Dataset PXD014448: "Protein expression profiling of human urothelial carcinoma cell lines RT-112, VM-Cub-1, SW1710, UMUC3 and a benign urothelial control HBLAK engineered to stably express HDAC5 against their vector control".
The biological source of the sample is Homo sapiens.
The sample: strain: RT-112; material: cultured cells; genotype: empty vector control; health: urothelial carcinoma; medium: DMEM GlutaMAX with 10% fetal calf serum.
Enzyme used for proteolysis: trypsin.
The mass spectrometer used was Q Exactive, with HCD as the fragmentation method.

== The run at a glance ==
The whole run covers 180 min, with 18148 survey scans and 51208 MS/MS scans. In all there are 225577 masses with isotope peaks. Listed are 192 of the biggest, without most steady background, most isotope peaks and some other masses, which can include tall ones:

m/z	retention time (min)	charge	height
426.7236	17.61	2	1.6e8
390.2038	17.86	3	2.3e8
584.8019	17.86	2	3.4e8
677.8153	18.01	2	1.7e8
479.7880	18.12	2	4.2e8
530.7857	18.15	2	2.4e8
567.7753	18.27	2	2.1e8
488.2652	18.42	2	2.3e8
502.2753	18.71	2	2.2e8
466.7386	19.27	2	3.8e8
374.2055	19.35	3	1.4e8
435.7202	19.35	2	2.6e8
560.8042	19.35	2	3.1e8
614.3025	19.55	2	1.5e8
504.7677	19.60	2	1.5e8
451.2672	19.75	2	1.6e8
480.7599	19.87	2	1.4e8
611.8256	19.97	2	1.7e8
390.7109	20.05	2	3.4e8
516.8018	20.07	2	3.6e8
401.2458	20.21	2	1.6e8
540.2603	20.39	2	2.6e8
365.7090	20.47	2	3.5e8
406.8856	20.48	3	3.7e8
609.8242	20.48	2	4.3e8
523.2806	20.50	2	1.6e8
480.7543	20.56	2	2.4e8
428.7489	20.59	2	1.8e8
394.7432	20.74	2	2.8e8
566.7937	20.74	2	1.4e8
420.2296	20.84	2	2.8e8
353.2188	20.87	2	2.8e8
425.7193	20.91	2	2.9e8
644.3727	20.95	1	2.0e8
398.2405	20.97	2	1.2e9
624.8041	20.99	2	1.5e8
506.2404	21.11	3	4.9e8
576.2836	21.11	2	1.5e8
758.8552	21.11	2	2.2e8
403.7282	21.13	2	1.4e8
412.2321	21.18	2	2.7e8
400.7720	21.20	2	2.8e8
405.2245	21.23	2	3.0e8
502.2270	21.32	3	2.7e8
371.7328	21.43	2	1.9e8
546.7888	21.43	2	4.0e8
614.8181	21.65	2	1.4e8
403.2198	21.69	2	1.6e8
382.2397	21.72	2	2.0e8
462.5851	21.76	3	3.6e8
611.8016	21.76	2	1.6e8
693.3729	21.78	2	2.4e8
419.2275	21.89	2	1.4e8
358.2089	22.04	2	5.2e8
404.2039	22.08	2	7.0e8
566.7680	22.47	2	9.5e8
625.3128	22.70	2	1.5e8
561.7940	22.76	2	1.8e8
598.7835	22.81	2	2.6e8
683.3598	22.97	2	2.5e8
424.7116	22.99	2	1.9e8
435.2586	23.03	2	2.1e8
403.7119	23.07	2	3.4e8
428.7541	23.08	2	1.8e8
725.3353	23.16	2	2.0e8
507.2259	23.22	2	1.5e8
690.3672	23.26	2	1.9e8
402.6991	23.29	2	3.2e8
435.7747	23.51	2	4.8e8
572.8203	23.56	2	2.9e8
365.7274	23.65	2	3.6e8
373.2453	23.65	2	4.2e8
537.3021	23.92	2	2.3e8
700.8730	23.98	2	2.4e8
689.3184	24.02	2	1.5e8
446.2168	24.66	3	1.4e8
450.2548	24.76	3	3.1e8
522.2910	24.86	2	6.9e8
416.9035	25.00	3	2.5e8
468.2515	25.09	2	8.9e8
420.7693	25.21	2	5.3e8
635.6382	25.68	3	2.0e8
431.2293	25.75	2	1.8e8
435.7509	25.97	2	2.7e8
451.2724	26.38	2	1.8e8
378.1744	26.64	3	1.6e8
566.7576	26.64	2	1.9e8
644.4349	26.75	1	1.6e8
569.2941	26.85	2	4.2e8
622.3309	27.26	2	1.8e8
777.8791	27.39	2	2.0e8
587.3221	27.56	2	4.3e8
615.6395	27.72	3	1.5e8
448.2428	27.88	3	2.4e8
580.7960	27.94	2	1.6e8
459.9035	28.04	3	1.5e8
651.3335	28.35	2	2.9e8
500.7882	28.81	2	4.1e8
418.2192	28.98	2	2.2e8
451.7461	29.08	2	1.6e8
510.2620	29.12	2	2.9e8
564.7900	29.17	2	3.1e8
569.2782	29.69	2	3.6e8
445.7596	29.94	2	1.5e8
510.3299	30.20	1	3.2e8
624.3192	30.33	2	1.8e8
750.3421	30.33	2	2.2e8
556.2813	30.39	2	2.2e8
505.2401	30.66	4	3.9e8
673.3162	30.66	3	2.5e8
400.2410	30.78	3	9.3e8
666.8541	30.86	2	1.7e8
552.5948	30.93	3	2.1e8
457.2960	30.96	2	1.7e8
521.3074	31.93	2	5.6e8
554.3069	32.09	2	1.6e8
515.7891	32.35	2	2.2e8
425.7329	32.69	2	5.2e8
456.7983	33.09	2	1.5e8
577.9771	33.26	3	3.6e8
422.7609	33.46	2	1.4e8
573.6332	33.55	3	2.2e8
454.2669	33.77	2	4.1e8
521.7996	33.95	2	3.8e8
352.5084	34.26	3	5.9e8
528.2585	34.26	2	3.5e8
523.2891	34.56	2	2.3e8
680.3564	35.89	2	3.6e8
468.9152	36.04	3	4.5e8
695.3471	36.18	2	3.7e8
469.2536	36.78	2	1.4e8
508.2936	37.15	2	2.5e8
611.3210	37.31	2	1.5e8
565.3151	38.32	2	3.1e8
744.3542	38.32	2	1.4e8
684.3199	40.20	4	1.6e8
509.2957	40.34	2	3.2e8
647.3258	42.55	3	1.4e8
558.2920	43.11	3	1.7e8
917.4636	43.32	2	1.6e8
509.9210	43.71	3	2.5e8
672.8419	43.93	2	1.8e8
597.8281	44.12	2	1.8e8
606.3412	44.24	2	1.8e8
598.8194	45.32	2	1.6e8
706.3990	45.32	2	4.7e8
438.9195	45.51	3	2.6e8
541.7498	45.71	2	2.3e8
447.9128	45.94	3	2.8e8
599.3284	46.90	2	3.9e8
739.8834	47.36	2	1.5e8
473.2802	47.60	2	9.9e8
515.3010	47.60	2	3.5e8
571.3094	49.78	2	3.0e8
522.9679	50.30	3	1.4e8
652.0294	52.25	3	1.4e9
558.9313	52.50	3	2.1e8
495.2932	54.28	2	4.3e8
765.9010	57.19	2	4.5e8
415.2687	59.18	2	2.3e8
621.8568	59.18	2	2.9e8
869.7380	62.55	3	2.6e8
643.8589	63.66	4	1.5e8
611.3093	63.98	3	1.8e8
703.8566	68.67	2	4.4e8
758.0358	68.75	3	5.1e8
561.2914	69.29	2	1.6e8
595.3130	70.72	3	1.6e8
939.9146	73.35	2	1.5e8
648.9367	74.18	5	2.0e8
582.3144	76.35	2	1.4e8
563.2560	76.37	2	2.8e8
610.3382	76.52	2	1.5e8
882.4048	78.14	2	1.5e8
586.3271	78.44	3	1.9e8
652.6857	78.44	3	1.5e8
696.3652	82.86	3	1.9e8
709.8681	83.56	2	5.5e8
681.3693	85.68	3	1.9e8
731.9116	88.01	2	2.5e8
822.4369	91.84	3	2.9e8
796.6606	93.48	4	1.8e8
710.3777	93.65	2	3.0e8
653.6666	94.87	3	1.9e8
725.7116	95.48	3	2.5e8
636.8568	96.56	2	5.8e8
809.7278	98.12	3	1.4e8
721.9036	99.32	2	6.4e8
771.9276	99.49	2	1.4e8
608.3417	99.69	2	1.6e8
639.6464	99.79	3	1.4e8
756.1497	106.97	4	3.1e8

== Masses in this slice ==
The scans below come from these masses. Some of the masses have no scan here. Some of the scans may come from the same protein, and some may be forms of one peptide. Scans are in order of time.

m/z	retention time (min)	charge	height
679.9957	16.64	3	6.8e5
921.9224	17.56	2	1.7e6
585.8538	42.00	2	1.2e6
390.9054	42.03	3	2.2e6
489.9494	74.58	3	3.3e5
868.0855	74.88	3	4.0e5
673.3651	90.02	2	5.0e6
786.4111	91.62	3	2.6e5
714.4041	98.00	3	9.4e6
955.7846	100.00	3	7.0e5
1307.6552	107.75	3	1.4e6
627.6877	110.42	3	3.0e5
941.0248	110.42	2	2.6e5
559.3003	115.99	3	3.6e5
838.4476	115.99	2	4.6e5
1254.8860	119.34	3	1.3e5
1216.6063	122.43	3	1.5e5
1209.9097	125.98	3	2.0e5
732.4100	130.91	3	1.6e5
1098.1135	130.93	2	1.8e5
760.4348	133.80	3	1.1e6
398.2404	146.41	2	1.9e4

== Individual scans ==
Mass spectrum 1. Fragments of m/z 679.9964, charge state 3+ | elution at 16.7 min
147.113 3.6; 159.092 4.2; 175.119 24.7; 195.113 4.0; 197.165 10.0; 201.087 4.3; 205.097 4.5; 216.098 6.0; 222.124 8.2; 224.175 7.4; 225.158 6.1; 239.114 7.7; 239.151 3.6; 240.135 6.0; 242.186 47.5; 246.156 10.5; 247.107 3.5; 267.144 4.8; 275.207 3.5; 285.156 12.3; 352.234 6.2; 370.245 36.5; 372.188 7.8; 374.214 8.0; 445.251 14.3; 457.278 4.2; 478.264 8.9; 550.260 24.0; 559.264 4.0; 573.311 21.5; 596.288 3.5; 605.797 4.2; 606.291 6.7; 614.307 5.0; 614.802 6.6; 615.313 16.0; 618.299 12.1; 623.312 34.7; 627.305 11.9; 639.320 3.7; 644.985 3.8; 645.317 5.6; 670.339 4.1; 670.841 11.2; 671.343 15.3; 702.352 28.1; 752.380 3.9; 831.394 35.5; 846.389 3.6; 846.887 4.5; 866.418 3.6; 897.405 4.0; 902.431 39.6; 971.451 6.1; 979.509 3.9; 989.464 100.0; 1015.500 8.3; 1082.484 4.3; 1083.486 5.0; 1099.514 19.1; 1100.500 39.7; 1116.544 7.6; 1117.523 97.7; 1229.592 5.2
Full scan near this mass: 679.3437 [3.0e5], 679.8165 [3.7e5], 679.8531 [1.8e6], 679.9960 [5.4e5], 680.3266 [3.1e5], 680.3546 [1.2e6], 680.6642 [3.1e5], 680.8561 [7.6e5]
Proposed sequence: KLDQEM(+57.02)EQLNHHTTTR - 0.55; KLDQE(+57.02)MEQLNHHTTTR - 0.05; something else - 0.40
Localization is not certain.
Ion assignments (first sequence): 175.119: y1 | 224.175: b2-H2O | 225.158: b2-NH3 | 242.186: b2 | 478.264: y4 | 614.307: b5 | 615.313: y5 | 752.380: y6 | 831.394: b13²⁺ | 866.418: y7 | 979.509: y8

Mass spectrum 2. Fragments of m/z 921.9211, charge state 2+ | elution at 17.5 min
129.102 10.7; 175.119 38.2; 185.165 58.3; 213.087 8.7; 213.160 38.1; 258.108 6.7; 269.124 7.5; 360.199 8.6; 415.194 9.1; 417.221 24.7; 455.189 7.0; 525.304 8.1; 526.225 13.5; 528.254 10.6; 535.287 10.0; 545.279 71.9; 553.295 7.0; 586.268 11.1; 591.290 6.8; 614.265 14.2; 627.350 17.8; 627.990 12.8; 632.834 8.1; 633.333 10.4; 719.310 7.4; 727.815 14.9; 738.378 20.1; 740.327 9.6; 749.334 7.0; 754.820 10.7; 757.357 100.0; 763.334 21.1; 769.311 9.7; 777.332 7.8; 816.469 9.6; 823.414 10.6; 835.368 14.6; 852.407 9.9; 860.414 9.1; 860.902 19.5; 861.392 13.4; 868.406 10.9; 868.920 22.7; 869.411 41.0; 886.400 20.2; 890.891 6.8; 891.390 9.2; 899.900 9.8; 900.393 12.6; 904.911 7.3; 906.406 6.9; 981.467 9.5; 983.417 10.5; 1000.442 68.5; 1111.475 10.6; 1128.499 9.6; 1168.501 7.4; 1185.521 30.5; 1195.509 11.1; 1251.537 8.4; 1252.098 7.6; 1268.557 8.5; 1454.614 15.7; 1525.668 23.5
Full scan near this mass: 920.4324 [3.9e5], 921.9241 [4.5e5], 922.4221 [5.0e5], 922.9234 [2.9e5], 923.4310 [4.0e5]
Proposed sequence: LVAGEM(+57.02)GQNEPDQGGQR - 0.60; something else - 0.40
Ion assignments: 175.119: y1 | 185.165: a2 | 213.087: PD internal | 213.160: b2 | 258.108: AGE internal | 360.199: y3 | 417.221: y4 | 455.189: PDQGG internal | 528.254: y5-NH3 | 545.279: y5 | 740.327: y7-NH3 | 757.357: y7 | 886.400: y8 | 983.417: y9-NH3 | 1000.442: y9 | 1111.475: y10-NH3 | 1128.499: y10 | 1168.501: y11-NH3 | 1185.521: y11

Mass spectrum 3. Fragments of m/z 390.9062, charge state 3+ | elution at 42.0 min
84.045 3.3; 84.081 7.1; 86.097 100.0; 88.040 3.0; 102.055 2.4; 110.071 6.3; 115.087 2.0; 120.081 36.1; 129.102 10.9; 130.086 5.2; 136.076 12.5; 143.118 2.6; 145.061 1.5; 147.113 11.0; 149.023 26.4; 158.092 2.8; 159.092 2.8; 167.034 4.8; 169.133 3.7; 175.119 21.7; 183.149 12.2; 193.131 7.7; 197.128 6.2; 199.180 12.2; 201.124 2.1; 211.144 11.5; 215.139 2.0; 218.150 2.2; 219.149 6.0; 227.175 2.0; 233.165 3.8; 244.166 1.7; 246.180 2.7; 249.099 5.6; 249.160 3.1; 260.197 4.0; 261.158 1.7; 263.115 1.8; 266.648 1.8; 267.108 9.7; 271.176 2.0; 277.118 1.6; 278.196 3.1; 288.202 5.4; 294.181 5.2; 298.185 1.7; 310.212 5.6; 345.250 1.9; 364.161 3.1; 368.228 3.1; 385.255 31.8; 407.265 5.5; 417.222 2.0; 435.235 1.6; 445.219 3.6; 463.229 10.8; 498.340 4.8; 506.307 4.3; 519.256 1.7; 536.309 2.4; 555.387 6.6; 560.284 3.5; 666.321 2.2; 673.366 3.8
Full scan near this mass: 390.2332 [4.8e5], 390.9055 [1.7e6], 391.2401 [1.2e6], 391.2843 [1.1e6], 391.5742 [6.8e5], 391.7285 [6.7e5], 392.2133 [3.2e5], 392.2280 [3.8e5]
Proposed sequence: EHPVPLLPIR - 0.99
Ion assignments: 84.045: imm(E-H2O) | 86.097: imm(L/I) | 102.055: a1 | 110.071: imm(H) | 158.092: y1-NH3 | 169.133: PV-CO internal | 175.119: y1 | 183.149: PL-CO internal | 193.131: y3²⁺ | 197.128: PV internal | 199.180: LL-CO internal | 211.144: PL internal | 227.175: LL internal | 249.099: b2-H2O | 267.108: b2 | 271.176: y2-NH3 | 288.202: y2 | 294.181: PVP internal | 310.212: VPL internal | 364.161: b3 | 368.228: y3-NH3 | 385.255: y3 | 407.265: PVPL internal | 435.235: a4 | 445.219: b4-H2O | 463.229: b4 | 498.340: y4 | 560.284: b5 | 673.366: b6

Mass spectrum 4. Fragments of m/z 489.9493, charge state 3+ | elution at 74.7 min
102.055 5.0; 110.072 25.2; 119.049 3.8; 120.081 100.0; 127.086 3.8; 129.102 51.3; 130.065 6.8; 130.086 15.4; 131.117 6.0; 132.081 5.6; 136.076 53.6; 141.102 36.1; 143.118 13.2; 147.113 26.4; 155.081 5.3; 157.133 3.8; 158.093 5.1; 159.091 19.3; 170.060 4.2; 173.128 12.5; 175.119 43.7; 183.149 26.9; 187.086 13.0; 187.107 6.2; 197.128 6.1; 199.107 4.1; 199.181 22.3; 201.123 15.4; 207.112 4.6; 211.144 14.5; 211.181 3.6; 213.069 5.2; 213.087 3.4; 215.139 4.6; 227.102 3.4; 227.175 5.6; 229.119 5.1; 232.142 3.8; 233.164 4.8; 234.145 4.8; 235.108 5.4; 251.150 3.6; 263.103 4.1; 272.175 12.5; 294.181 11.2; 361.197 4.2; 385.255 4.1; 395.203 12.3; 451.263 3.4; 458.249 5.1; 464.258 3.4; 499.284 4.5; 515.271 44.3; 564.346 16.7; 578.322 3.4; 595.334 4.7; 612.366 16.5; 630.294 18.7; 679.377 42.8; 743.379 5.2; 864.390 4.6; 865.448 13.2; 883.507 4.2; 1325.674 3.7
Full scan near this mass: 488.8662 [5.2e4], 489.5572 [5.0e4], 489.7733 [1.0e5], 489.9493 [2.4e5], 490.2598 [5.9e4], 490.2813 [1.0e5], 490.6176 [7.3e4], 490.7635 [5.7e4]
Proposed sequence: KLEQLLLDGPWR - 0.99
Ion assignments: 102.055: imm(E) | 158.093: y1-NH3 | 159.091: imm(W) | 175.119: y1 | 361.197: y2 | 458.249: y3 | 499.284: b4 | 515.271: y4 | 595.334: b5-NH3 | 612.366: b5 | 630.294: y5 | 743.379: y6

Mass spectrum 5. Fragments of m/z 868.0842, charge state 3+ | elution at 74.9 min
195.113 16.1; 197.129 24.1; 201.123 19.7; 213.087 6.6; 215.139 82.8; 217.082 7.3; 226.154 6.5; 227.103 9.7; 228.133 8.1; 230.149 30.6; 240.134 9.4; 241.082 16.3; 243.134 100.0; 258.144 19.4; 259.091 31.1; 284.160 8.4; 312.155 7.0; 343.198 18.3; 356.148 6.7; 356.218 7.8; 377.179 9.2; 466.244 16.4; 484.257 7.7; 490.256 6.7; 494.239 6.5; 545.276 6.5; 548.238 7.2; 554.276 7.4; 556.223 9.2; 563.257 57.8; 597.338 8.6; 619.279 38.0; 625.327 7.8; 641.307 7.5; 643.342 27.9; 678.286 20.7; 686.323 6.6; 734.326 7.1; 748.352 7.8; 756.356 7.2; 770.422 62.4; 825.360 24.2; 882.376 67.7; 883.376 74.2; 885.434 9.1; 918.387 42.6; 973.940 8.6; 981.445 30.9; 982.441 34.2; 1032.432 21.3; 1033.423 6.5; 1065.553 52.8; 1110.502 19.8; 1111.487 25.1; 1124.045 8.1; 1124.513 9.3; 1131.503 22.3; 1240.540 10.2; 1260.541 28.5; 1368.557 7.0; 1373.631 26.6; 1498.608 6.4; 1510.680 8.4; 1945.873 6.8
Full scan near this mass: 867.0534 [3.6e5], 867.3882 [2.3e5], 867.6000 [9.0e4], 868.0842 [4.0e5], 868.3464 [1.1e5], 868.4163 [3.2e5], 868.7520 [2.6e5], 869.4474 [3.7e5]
Proposed sequence: IEISTIASNYHLEVNPSDAGNSDR - 0.99
Ion assignments: 215.139: a2 | 243.134: b2 | 356.218: b3 | 377.179: y3 | 548.238: y5 | 619.279: y6 | 918.387: y9 | 1032.432: y10 | 1131.503: y11 | 1260.541: y12 | 1373.631: y13 | 1510.680: y14 | 1945.873: y18

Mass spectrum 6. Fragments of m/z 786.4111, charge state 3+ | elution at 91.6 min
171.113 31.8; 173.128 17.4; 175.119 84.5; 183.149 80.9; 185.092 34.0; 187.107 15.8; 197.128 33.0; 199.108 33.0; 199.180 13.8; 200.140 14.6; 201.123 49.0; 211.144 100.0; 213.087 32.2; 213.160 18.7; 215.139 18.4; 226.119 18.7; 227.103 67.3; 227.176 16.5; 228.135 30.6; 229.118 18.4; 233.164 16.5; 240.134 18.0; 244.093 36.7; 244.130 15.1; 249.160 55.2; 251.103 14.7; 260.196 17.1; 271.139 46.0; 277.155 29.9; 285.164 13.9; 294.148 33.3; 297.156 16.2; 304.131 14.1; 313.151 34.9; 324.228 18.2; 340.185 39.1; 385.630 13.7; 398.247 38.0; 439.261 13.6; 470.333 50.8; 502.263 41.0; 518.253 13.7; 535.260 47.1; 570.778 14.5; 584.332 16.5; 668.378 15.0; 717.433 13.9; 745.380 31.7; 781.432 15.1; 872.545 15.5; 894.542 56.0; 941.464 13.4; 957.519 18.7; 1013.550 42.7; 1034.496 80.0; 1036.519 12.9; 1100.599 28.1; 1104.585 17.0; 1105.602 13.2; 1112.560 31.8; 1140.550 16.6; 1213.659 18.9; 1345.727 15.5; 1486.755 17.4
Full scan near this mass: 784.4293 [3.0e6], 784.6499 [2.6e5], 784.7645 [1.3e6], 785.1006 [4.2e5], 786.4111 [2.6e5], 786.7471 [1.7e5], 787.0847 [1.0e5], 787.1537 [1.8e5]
Proposed sequence: RQIWQDNQALFGDEVSPLLK - 0.90
Ion assignments: 260.196: y2 | 285.164: b2 | 398.247: b3 | 470.333: y4 | 535.260: b8²⁺ | 570.778: b9²⁺ | 584.332: b4 | 941.464: b7 | 957.519: y9 | 1104.585: y10 | 1112.560: a9 | 1140.550: b9

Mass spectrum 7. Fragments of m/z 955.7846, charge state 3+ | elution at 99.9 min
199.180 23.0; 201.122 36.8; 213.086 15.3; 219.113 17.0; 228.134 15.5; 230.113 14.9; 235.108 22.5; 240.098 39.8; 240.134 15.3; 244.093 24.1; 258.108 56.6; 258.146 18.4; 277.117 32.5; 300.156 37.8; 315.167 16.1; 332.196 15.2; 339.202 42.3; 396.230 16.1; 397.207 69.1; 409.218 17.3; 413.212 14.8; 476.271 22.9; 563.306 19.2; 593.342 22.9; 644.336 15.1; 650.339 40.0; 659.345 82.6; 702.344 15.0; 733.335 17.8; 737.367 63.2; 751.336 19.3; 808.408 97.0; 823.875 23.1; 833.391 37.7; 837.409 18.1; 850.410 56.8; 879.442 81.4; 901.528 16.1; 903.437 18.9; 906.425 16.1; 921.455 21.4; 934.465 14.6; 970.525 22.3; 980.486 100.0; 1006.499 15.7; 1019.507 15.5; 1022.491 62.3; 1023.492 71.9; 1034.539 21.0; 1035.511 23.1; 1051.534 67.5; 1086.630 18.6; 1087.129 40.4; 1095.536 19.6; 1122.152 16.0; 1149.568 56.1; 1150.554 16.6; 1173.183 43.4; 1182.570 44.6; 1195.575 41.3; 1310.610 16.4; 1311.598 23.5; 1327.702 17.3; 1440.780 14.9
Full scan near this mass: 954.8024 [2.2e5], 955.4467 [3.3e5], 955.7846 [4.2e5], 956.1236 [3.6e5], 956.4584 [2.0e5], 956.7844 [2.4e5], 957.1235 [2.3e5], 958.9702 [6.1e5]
Proposed sequence: none found

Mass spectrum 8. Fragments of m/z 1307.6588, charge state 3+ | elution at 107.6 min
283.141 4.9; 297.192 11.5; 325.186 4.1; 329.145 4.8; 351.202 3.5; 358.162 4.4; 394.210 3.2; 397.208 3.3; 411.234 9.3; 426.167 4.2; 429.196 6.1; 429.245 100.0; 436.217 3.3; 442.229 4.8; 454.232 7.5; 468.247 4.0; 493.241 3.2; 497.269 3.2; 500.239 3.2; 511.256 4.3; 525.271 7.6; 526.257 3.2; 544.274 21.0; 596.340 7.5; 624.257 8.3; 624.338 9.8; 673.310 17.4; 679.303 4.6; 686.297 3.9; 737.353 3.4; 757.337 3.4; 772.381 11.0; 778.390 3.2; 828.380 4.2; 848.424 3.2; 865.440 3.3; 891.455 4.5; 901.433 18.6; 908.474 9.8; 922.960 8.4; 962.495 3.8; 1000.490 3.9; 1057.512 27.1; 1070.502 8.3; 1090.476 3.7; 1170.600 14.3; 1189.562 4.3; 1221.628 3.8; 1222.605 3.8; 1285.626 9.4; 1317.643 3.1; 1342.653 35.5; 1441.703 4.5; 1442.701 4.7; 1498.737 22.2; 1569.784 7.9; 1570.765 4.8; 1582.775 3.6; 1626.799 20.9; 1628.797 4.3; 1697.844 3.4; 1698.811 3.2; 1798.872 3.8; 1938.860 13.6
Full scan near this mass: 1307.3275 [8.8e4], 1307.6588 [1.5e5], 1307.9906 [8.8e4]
Proposed sequence: unknown

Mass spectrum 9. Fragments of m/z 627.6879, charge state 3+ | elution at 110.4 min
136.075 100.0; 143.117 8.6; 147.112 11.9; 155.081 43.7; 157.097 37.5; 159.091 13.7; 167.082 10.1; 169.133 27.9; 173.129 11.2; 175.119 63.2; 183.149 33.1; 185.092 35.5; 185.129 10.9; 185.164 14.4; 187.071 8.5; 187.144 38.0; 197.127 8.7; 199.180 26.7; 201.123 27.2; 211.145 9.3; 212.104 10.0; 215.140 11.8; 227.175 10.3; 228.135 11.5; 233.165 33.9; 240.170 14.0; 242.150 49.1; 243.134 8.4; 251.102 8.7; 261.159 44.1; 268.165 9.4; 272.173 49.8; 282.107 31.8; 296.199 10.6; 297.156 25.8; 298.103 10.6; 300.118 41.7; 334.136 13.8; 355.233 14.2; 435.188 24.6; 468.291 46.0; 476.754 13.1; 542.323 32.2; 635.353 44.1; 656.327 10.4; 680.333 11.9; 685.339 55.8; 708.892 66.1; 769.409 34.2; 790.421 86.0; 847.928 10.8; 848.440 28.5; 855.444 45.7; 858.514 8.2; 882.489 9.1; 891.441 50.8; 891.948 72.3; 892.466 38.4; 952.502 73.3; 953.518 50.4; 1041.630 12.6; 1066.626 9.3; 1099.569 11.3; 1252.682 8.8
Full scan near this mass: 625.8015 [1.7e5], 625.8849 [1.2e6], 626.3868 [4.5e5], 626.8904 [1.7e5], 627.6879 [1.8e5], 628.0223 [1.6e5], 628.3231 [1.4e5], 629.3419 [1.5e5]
Proposed sequence: LQILNSIFPGIGC(+57.02)PVPR - 0.99
Ion assignments: 175.119: y1 | 228.135: GIG internal | 242.150: b2 | 268.165: PGI internal | 272.173: y2 | 355.233: b3 | 468.291: y4 | 476.754: y9²⁺ | 685.339: y6 | 855.444: y8 | 952.502: y9 | 1099.569: y10

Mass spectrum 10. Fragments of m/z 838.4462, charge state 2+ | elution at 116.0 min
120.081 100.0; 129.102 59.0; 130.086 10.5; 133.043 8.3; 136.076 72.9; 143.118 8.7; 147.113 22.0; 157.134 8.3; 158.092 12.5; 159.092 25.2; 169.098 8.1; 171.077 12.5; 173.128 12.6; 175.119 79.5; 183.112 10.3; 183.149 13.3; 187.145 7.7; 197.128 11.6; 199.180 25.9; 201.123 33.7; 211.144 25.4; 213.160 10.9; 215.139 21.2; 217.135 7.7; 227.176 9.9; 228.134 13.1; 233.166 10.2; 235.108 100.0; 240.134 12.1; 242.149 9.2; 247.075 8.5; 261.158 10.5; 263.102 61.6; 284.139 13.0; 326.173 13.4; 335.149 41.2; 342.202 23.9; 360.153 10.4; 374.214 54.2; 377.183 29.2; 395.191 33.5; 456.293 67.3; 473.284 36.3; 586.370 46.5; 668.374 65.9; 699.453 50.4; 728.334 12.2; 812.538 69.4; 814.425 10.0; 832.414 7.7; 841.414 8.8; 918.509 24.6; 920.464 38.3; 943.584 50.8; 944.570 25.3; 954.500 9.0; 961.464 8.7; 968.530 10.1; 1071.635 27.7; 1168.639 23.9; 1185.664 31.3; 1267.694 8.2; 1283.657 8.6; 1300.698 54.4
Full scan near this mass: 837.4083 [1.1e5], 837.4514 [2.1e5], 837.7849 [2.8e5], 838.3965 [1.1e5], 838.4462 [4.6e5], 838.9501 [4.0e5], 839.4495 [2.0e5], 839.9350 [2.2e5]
Proposed sequence: DFIDNQMLLLVAQR - 0.99
Ion assignments: 120.081: imm(F) | 158.092: y1-NH3 | 175.119: y1 | 199.180: LL-CO internal | 213.160: LV internal | 227.176: LL internal | 233.166: FI-CO internal | 235.108: a2 | 261.158: FI internal | 263.102: b2 | 374.214: y3 | 473.284: y4 | 586.370: y5 | 699.453: y6 | 812.538: y7 | 943.584: y8 | 1071.635: y9 | 1168.639: y10-NH3 | 1185.664: y10 | 1300.698: y11

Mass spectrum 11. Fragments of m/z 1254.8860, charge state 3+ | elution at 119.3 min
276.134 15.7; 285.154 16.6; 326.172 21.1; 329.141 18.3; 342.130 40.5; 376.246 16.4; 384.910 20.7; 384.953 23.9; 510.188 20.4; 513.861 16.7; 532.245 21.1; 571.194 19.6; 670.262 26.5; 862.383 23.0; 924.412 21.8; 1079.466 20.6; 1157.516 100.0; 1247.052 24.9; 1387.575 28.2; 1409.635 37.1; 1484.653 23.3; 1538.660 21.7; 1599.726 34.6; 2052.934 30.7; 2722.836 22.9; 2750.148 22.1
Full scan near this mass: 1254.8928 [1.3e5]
Proposed sequence: GDPEDGVQFPLDYN(+0.98)YSAFFLVDDGTHGC(+57.02)LGGENR - 0.85; something else - 0.15
Ion assignments: 276.134: QF internal | 285.154: GVQ internal | 326.172: PLD internal | 342.130: DPE internal | 532.245: y5 | 571.194: b6 | 670.262: b7 | 862.383: y8 | 1157.516: y11 | 1247.052: y22²⁺ | 1387.575: y13 | 1409.635: y25²⁺ | 1538.660: y27-NH3²⁺ | 1599.726: y15

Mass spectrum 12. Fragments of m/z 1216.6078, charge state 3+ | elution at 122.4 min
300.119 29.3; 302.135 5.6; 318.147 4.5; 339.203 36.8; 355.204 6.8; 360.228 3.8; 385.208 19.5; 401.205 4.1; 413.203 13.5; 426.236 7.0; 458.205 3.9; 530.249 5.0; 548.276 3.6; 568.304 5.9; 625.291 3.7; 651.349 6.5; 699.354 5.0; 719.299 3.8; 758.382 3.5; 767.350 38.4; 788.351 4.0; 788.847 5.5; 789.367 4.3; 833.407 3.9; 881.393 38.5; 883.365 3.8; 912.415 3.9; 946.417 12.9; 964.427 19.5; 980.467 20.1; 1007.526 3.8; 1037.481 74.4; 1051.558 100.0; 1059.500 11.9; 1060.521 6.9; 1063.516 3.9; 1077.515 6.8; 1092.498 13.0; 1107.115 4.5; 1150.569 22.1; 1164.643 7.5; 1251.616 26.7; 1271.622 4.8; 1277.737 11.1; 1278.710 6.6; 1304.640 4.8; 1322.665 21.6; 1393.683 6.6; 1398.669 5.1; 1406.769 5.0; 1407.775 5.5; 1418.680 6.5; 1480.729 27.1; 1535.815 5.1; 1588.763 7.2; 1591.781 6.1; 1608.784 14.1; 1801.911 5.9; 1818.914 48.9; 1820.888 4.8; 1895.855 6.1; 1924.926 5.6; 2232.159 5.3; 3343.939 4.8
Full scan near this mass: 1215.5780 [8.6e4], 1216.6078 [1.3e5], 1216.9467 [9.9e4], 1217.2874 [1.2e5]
Proposed sequence: TEAVFSEEALIQVPSDIPLQSAATLGVNPC(+57.02)TAYR - 0.90
Ion assignments: 300.119: PSD internal | 302.135: b3 | 339.203: PLQ internal | 401.205: b4 | 413.203: PSDI internal | 426.236: PLQS internal | 548.276: b5 | 767.350: y6 | 881.393: y7 | 946.417: b9-H2O | 964.427: b9 | 980.467: y8 | 1037.481: y9 | 1059.500: b10-H2O | 1077.515: b10 | 1150.569: y10 | 1251.616: y11 | 1304.640: y12-H2O | 1322.665: y12 | 1393.683: y13 | 1480.729: y14 | 1591.781: y15-NH3 | 1608.784: y15 | 1801.911: y17-NH3 | 1818.914: y17

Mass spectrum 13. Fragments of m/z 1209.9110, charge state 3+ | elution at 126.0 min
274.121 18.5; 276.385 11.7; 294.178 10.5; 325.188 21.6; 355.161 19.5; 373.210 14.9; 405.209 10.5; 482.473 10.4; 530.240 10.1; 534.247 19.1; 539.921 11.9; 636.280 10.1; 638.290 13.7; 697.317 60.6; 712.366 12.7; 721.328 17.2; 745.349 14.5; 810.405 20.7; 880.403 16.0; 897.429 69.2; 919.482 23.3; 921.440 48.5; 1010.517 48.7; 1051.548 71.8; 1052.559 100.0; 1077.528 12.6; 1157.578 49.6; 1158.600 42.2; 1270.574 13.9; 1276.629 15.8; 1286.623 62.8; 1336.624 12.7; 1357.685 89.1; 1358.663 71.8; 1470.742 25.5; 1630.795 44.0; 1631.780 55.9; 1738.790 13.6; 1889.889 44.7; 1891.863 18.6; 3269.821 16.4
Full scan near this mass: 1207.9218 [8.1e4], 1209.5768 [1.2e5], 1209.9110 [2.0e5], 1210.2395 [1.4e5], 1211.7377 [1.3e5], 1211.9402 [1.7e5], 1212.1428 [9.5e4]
Proposed sequence: SVSEQFKDPEQTTFIC(+57.02)VC(+57.02)IAEFLSLYETER picked at isotope +1 - 0.90
Ion assignments: 274.121: IC(+57.02) internal | 355.161: PEQ internal | 405.209: y3 | 534.247: y4 | 638.290: b11²⁺ | 697.317: y5 | 810.405: y6 | 880.403: y7-NH3 | 897.429: y7 | 921.440: b8 | 1010.517: y8 | 1157.578: y9 | 1286.623: y10 | 1357.685: y11 | 1470.742: y12 | 1630.795: y13 | 1889.889: y15

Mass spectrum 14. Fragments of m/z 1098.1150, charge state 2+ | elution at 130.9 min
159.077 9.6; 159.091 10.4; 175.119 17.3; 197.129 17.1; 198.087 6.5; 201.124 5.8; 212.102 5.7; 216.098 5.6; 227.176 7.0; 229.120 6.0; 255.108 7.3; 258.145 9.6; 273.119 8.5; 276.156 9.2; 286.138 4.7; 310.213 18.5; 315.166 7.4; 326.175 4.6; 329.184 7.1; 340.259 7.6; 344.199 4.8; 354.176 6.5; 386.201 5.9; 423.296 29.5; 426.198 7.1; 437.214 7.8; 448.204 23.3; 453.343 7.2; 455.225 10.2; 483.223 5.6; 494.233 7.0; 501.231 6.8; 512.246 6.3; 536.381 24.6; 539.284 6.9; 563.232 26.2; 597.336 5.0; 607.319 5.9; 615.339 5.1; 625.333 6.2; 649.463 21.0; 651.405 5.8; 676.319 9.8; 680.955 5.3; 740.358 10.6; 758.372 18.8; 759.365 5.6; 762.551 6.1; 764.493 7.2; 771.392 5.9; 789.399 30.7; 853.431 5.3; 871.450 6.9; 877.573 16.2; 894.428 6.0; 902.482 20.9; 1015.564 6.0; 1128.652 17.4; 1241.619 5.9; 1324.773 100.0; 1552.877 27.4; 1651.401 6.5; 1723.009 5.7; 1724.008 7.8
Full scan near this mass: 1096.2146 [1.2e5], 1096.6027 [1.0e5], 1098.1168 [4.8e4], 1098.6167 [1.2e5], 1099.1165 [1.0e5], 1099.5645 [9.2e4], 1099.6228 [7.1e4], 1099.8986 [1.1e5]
Proposed sequence: TGVGGTGIDIPVLLLLIDGDEK - 0.99
Ion assignments: 159.077: b2 | 197.129: PV internal | 198.087: GGT-H2O internal | 201.124: ID-CO internal | 216.098: GGT internal | 227.176: LL internal | 229.120: ID internal | 258.145: b3 | 273.119: GGTG internal | 276.156: y2 | 286.138: GID internal | 310.213: IPV internal | 315.166: b4 | 329.184: GTGI internal | 340.259: LLL internal | 354.176: b5-H2O | 423.296: IPVL internal | 448.204: y4 | 453.343: LLLL internal | 455.225: b6-H2O | 512.246: b7-H2O | 536.381: PVLLL internal | 563.232: y5 | 625.333: b8-H2O | 649.463: PVLLLL internal | 676.319: y6 | 740.358: b9-H2O | 758.372: b9 | 771.392: y7-H2O | 789.399: y7 | 871.450: b10 | 902.482: y8 | 1015.564: y9 | 1128.652: y10 | 1324.773: y12 | 1552.877: y14 | 1723.009: y16 | 1724.008: y16 13C

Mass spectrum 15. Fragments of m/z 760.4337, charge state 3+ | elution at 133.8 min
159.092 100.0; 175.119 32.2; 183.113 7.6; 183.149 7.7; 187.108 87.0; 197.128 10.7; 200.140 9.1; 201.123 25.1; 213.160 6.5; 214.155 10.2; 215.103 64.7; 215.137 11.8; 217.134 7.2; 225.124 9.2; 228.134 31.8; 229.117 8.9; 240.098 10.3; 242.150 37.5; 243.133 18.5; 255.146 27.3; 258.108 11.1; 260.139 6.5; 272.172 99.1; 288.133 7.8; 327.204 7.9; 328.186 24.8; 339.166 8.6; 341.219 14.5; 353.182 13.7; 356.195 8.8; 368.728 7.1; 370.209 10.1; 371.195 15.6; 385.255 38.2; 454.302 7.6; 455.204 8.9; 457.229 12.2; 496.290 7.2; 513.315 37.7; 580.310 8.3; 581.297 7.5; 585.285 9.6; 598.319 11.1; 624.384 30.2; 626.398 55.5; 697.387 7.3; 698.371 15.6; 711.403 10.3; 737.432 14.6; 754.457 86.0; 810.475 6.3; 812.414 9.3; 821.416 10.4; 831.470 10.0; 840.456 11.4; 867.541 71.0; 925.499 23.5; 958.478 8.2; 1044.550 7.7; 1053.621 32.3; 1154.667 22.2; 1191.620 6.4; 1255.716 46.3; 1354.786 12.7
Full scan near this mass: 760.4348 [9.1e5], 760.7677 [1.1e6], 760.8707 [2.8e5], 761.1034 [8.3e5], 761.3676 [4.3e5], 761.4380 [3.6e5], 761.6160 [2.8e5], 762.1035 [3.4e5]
Proposed sequence: DVIEQLNLVTTWLQLQIPR - 0.99
Ion assignments: 159.092: imm(W) | 175.119: y1 | 183.113: VT-H2O internal | 187.108: a2 | 200.140: LN-CO internal | 201.123: VT internal | 213.160: VI internal | 214.155: QL-CO internal | 215.103: b2 | 225.124: IE-H2O internal | 228.134: LN internal | 240.098: EQ-H2O internal | 242.150: QL internal | 243.133: IE internal | 255.146: y2-NH3 | 258.108: EQ internal | 260.139: TW-CO internal | 272.172: y2 | 288.133: TW internal | 327.204: NLV internal | 328.186: b3 | 341.219: LNL internal | 353.182: IEQ-H2O internal | 356.195: QLN internal | 370.209: QLQ internal | 371.195: IEQ internal | 385.255: y3 | 457.229: b4 | 496.290: y4-NH3 | 513.315: y4 | 585.285: b5 | 626.398: y5 | 698.371: b6 | 737.432: y6-NH3 | 754.457: y6 | 812.414: b7 | 867.541: y7 | 925.499: b8 | 1053.621: y8 | 1154.667: y9 | 1255.716: y10 | 1354.786: y11

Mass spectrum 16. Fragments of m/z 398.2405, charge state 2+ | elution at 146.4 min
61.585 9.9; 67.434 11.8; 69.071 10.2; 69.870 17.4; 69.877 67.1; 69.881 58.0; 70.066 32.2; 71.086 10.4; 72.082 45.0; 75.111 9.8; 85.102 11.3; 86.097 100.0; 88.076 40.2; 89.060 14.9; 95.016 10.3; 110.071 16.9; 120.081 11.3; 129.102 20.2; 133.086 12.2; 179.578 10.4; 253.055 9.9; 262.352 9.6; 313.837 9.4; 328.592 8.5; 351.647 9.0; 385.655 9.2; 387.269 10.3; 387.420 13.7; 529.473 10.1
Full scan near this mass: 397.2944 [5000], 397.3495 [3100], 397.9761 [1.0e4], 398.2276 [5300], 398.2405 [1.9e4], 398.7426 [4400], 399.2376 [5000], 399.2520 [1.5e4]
Proposed sequence: KSTKFGK - 0.60; something else - 0.40
Ion assignments: 120.081: imm(F) | 129.102: y1-H2O

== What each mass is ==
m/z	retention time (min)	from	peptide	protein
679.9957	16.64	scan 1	KLDQEM(+57.02)EQLNHHTTTR (uncertain)	RAD50, if the peptide is right
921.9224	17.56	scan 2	LVAGEM(+57.02)GQNEPDQGGQR (uncertain)	HSD17B10, if the peptide is right
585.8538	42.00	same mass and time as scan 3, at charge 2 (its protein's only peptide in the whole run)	EHPVPLLPIR	HCLS1 (rests on one peptide)
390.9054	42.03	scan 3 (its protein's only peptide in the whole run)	EHPVPLLPIR	HCLS1 (rests on one peptide)
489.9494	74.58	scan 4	KLEQLLLDGPWR	CDC42BPB
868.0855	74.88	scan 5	IEISTIASNYHLEVNPSDAGNSDR	RFC3
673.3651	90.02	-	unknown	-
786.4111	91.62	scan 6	RQIWQDNQALFGDEVSPLLK	NELFB
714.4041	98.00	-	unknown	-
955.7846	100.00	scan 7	unknown	-
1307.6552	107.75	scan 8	unknown	-
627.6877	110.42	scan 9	LQILNSIFPGIGC(+57.02)PVPR	MARCHF5
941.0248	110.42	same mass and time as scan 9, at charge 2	LQILNSIFPGIGC(+57.02)PVPR	MARCHF5
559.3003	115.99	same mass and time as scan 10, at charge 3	DFIDNQMLLLVAQR	SSH3
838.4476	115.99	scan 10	DFIDNQMLLLVAQR	SSH3
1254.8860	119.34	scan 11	GDPEDGVQFPLDYN(+0.98)YSAFFLVDDGTHGC(+57.02)LGGENR	TRPM4
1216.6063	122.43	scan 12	TEAVFSEEALIQVPSDIPLQSAATLGVNPC(+57.02)TAYR	MECR
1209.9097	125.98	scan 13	SVSEQFKDPEQTTFIC(+57.02)VC(+57.02)IAEFLSLYETER picked at isotope +1	GET3
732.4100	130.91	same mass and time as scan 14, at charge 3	TGVGGTGIDIPVLLLLIDGDEK	TRPM4
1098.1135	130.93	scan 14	TGVGGTGIDIPVLLLLIDGDEK	TRPM4
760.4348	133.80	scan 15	DVIEQLNLVTTWLQLQIPR	PSME1
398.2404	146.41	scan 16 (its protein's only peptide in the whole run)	KSTKFGK (uncertain)	CLCN3, if the peptide is right (rests on one peptide)

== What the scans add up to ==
- Scans 11 and 14: 2 peptides of Transient receptor potential cation channel subfamily M member 4 (TRPM4, Q8TD43). These scans cover residues 215-248 and 262-283 of its 1214 residues.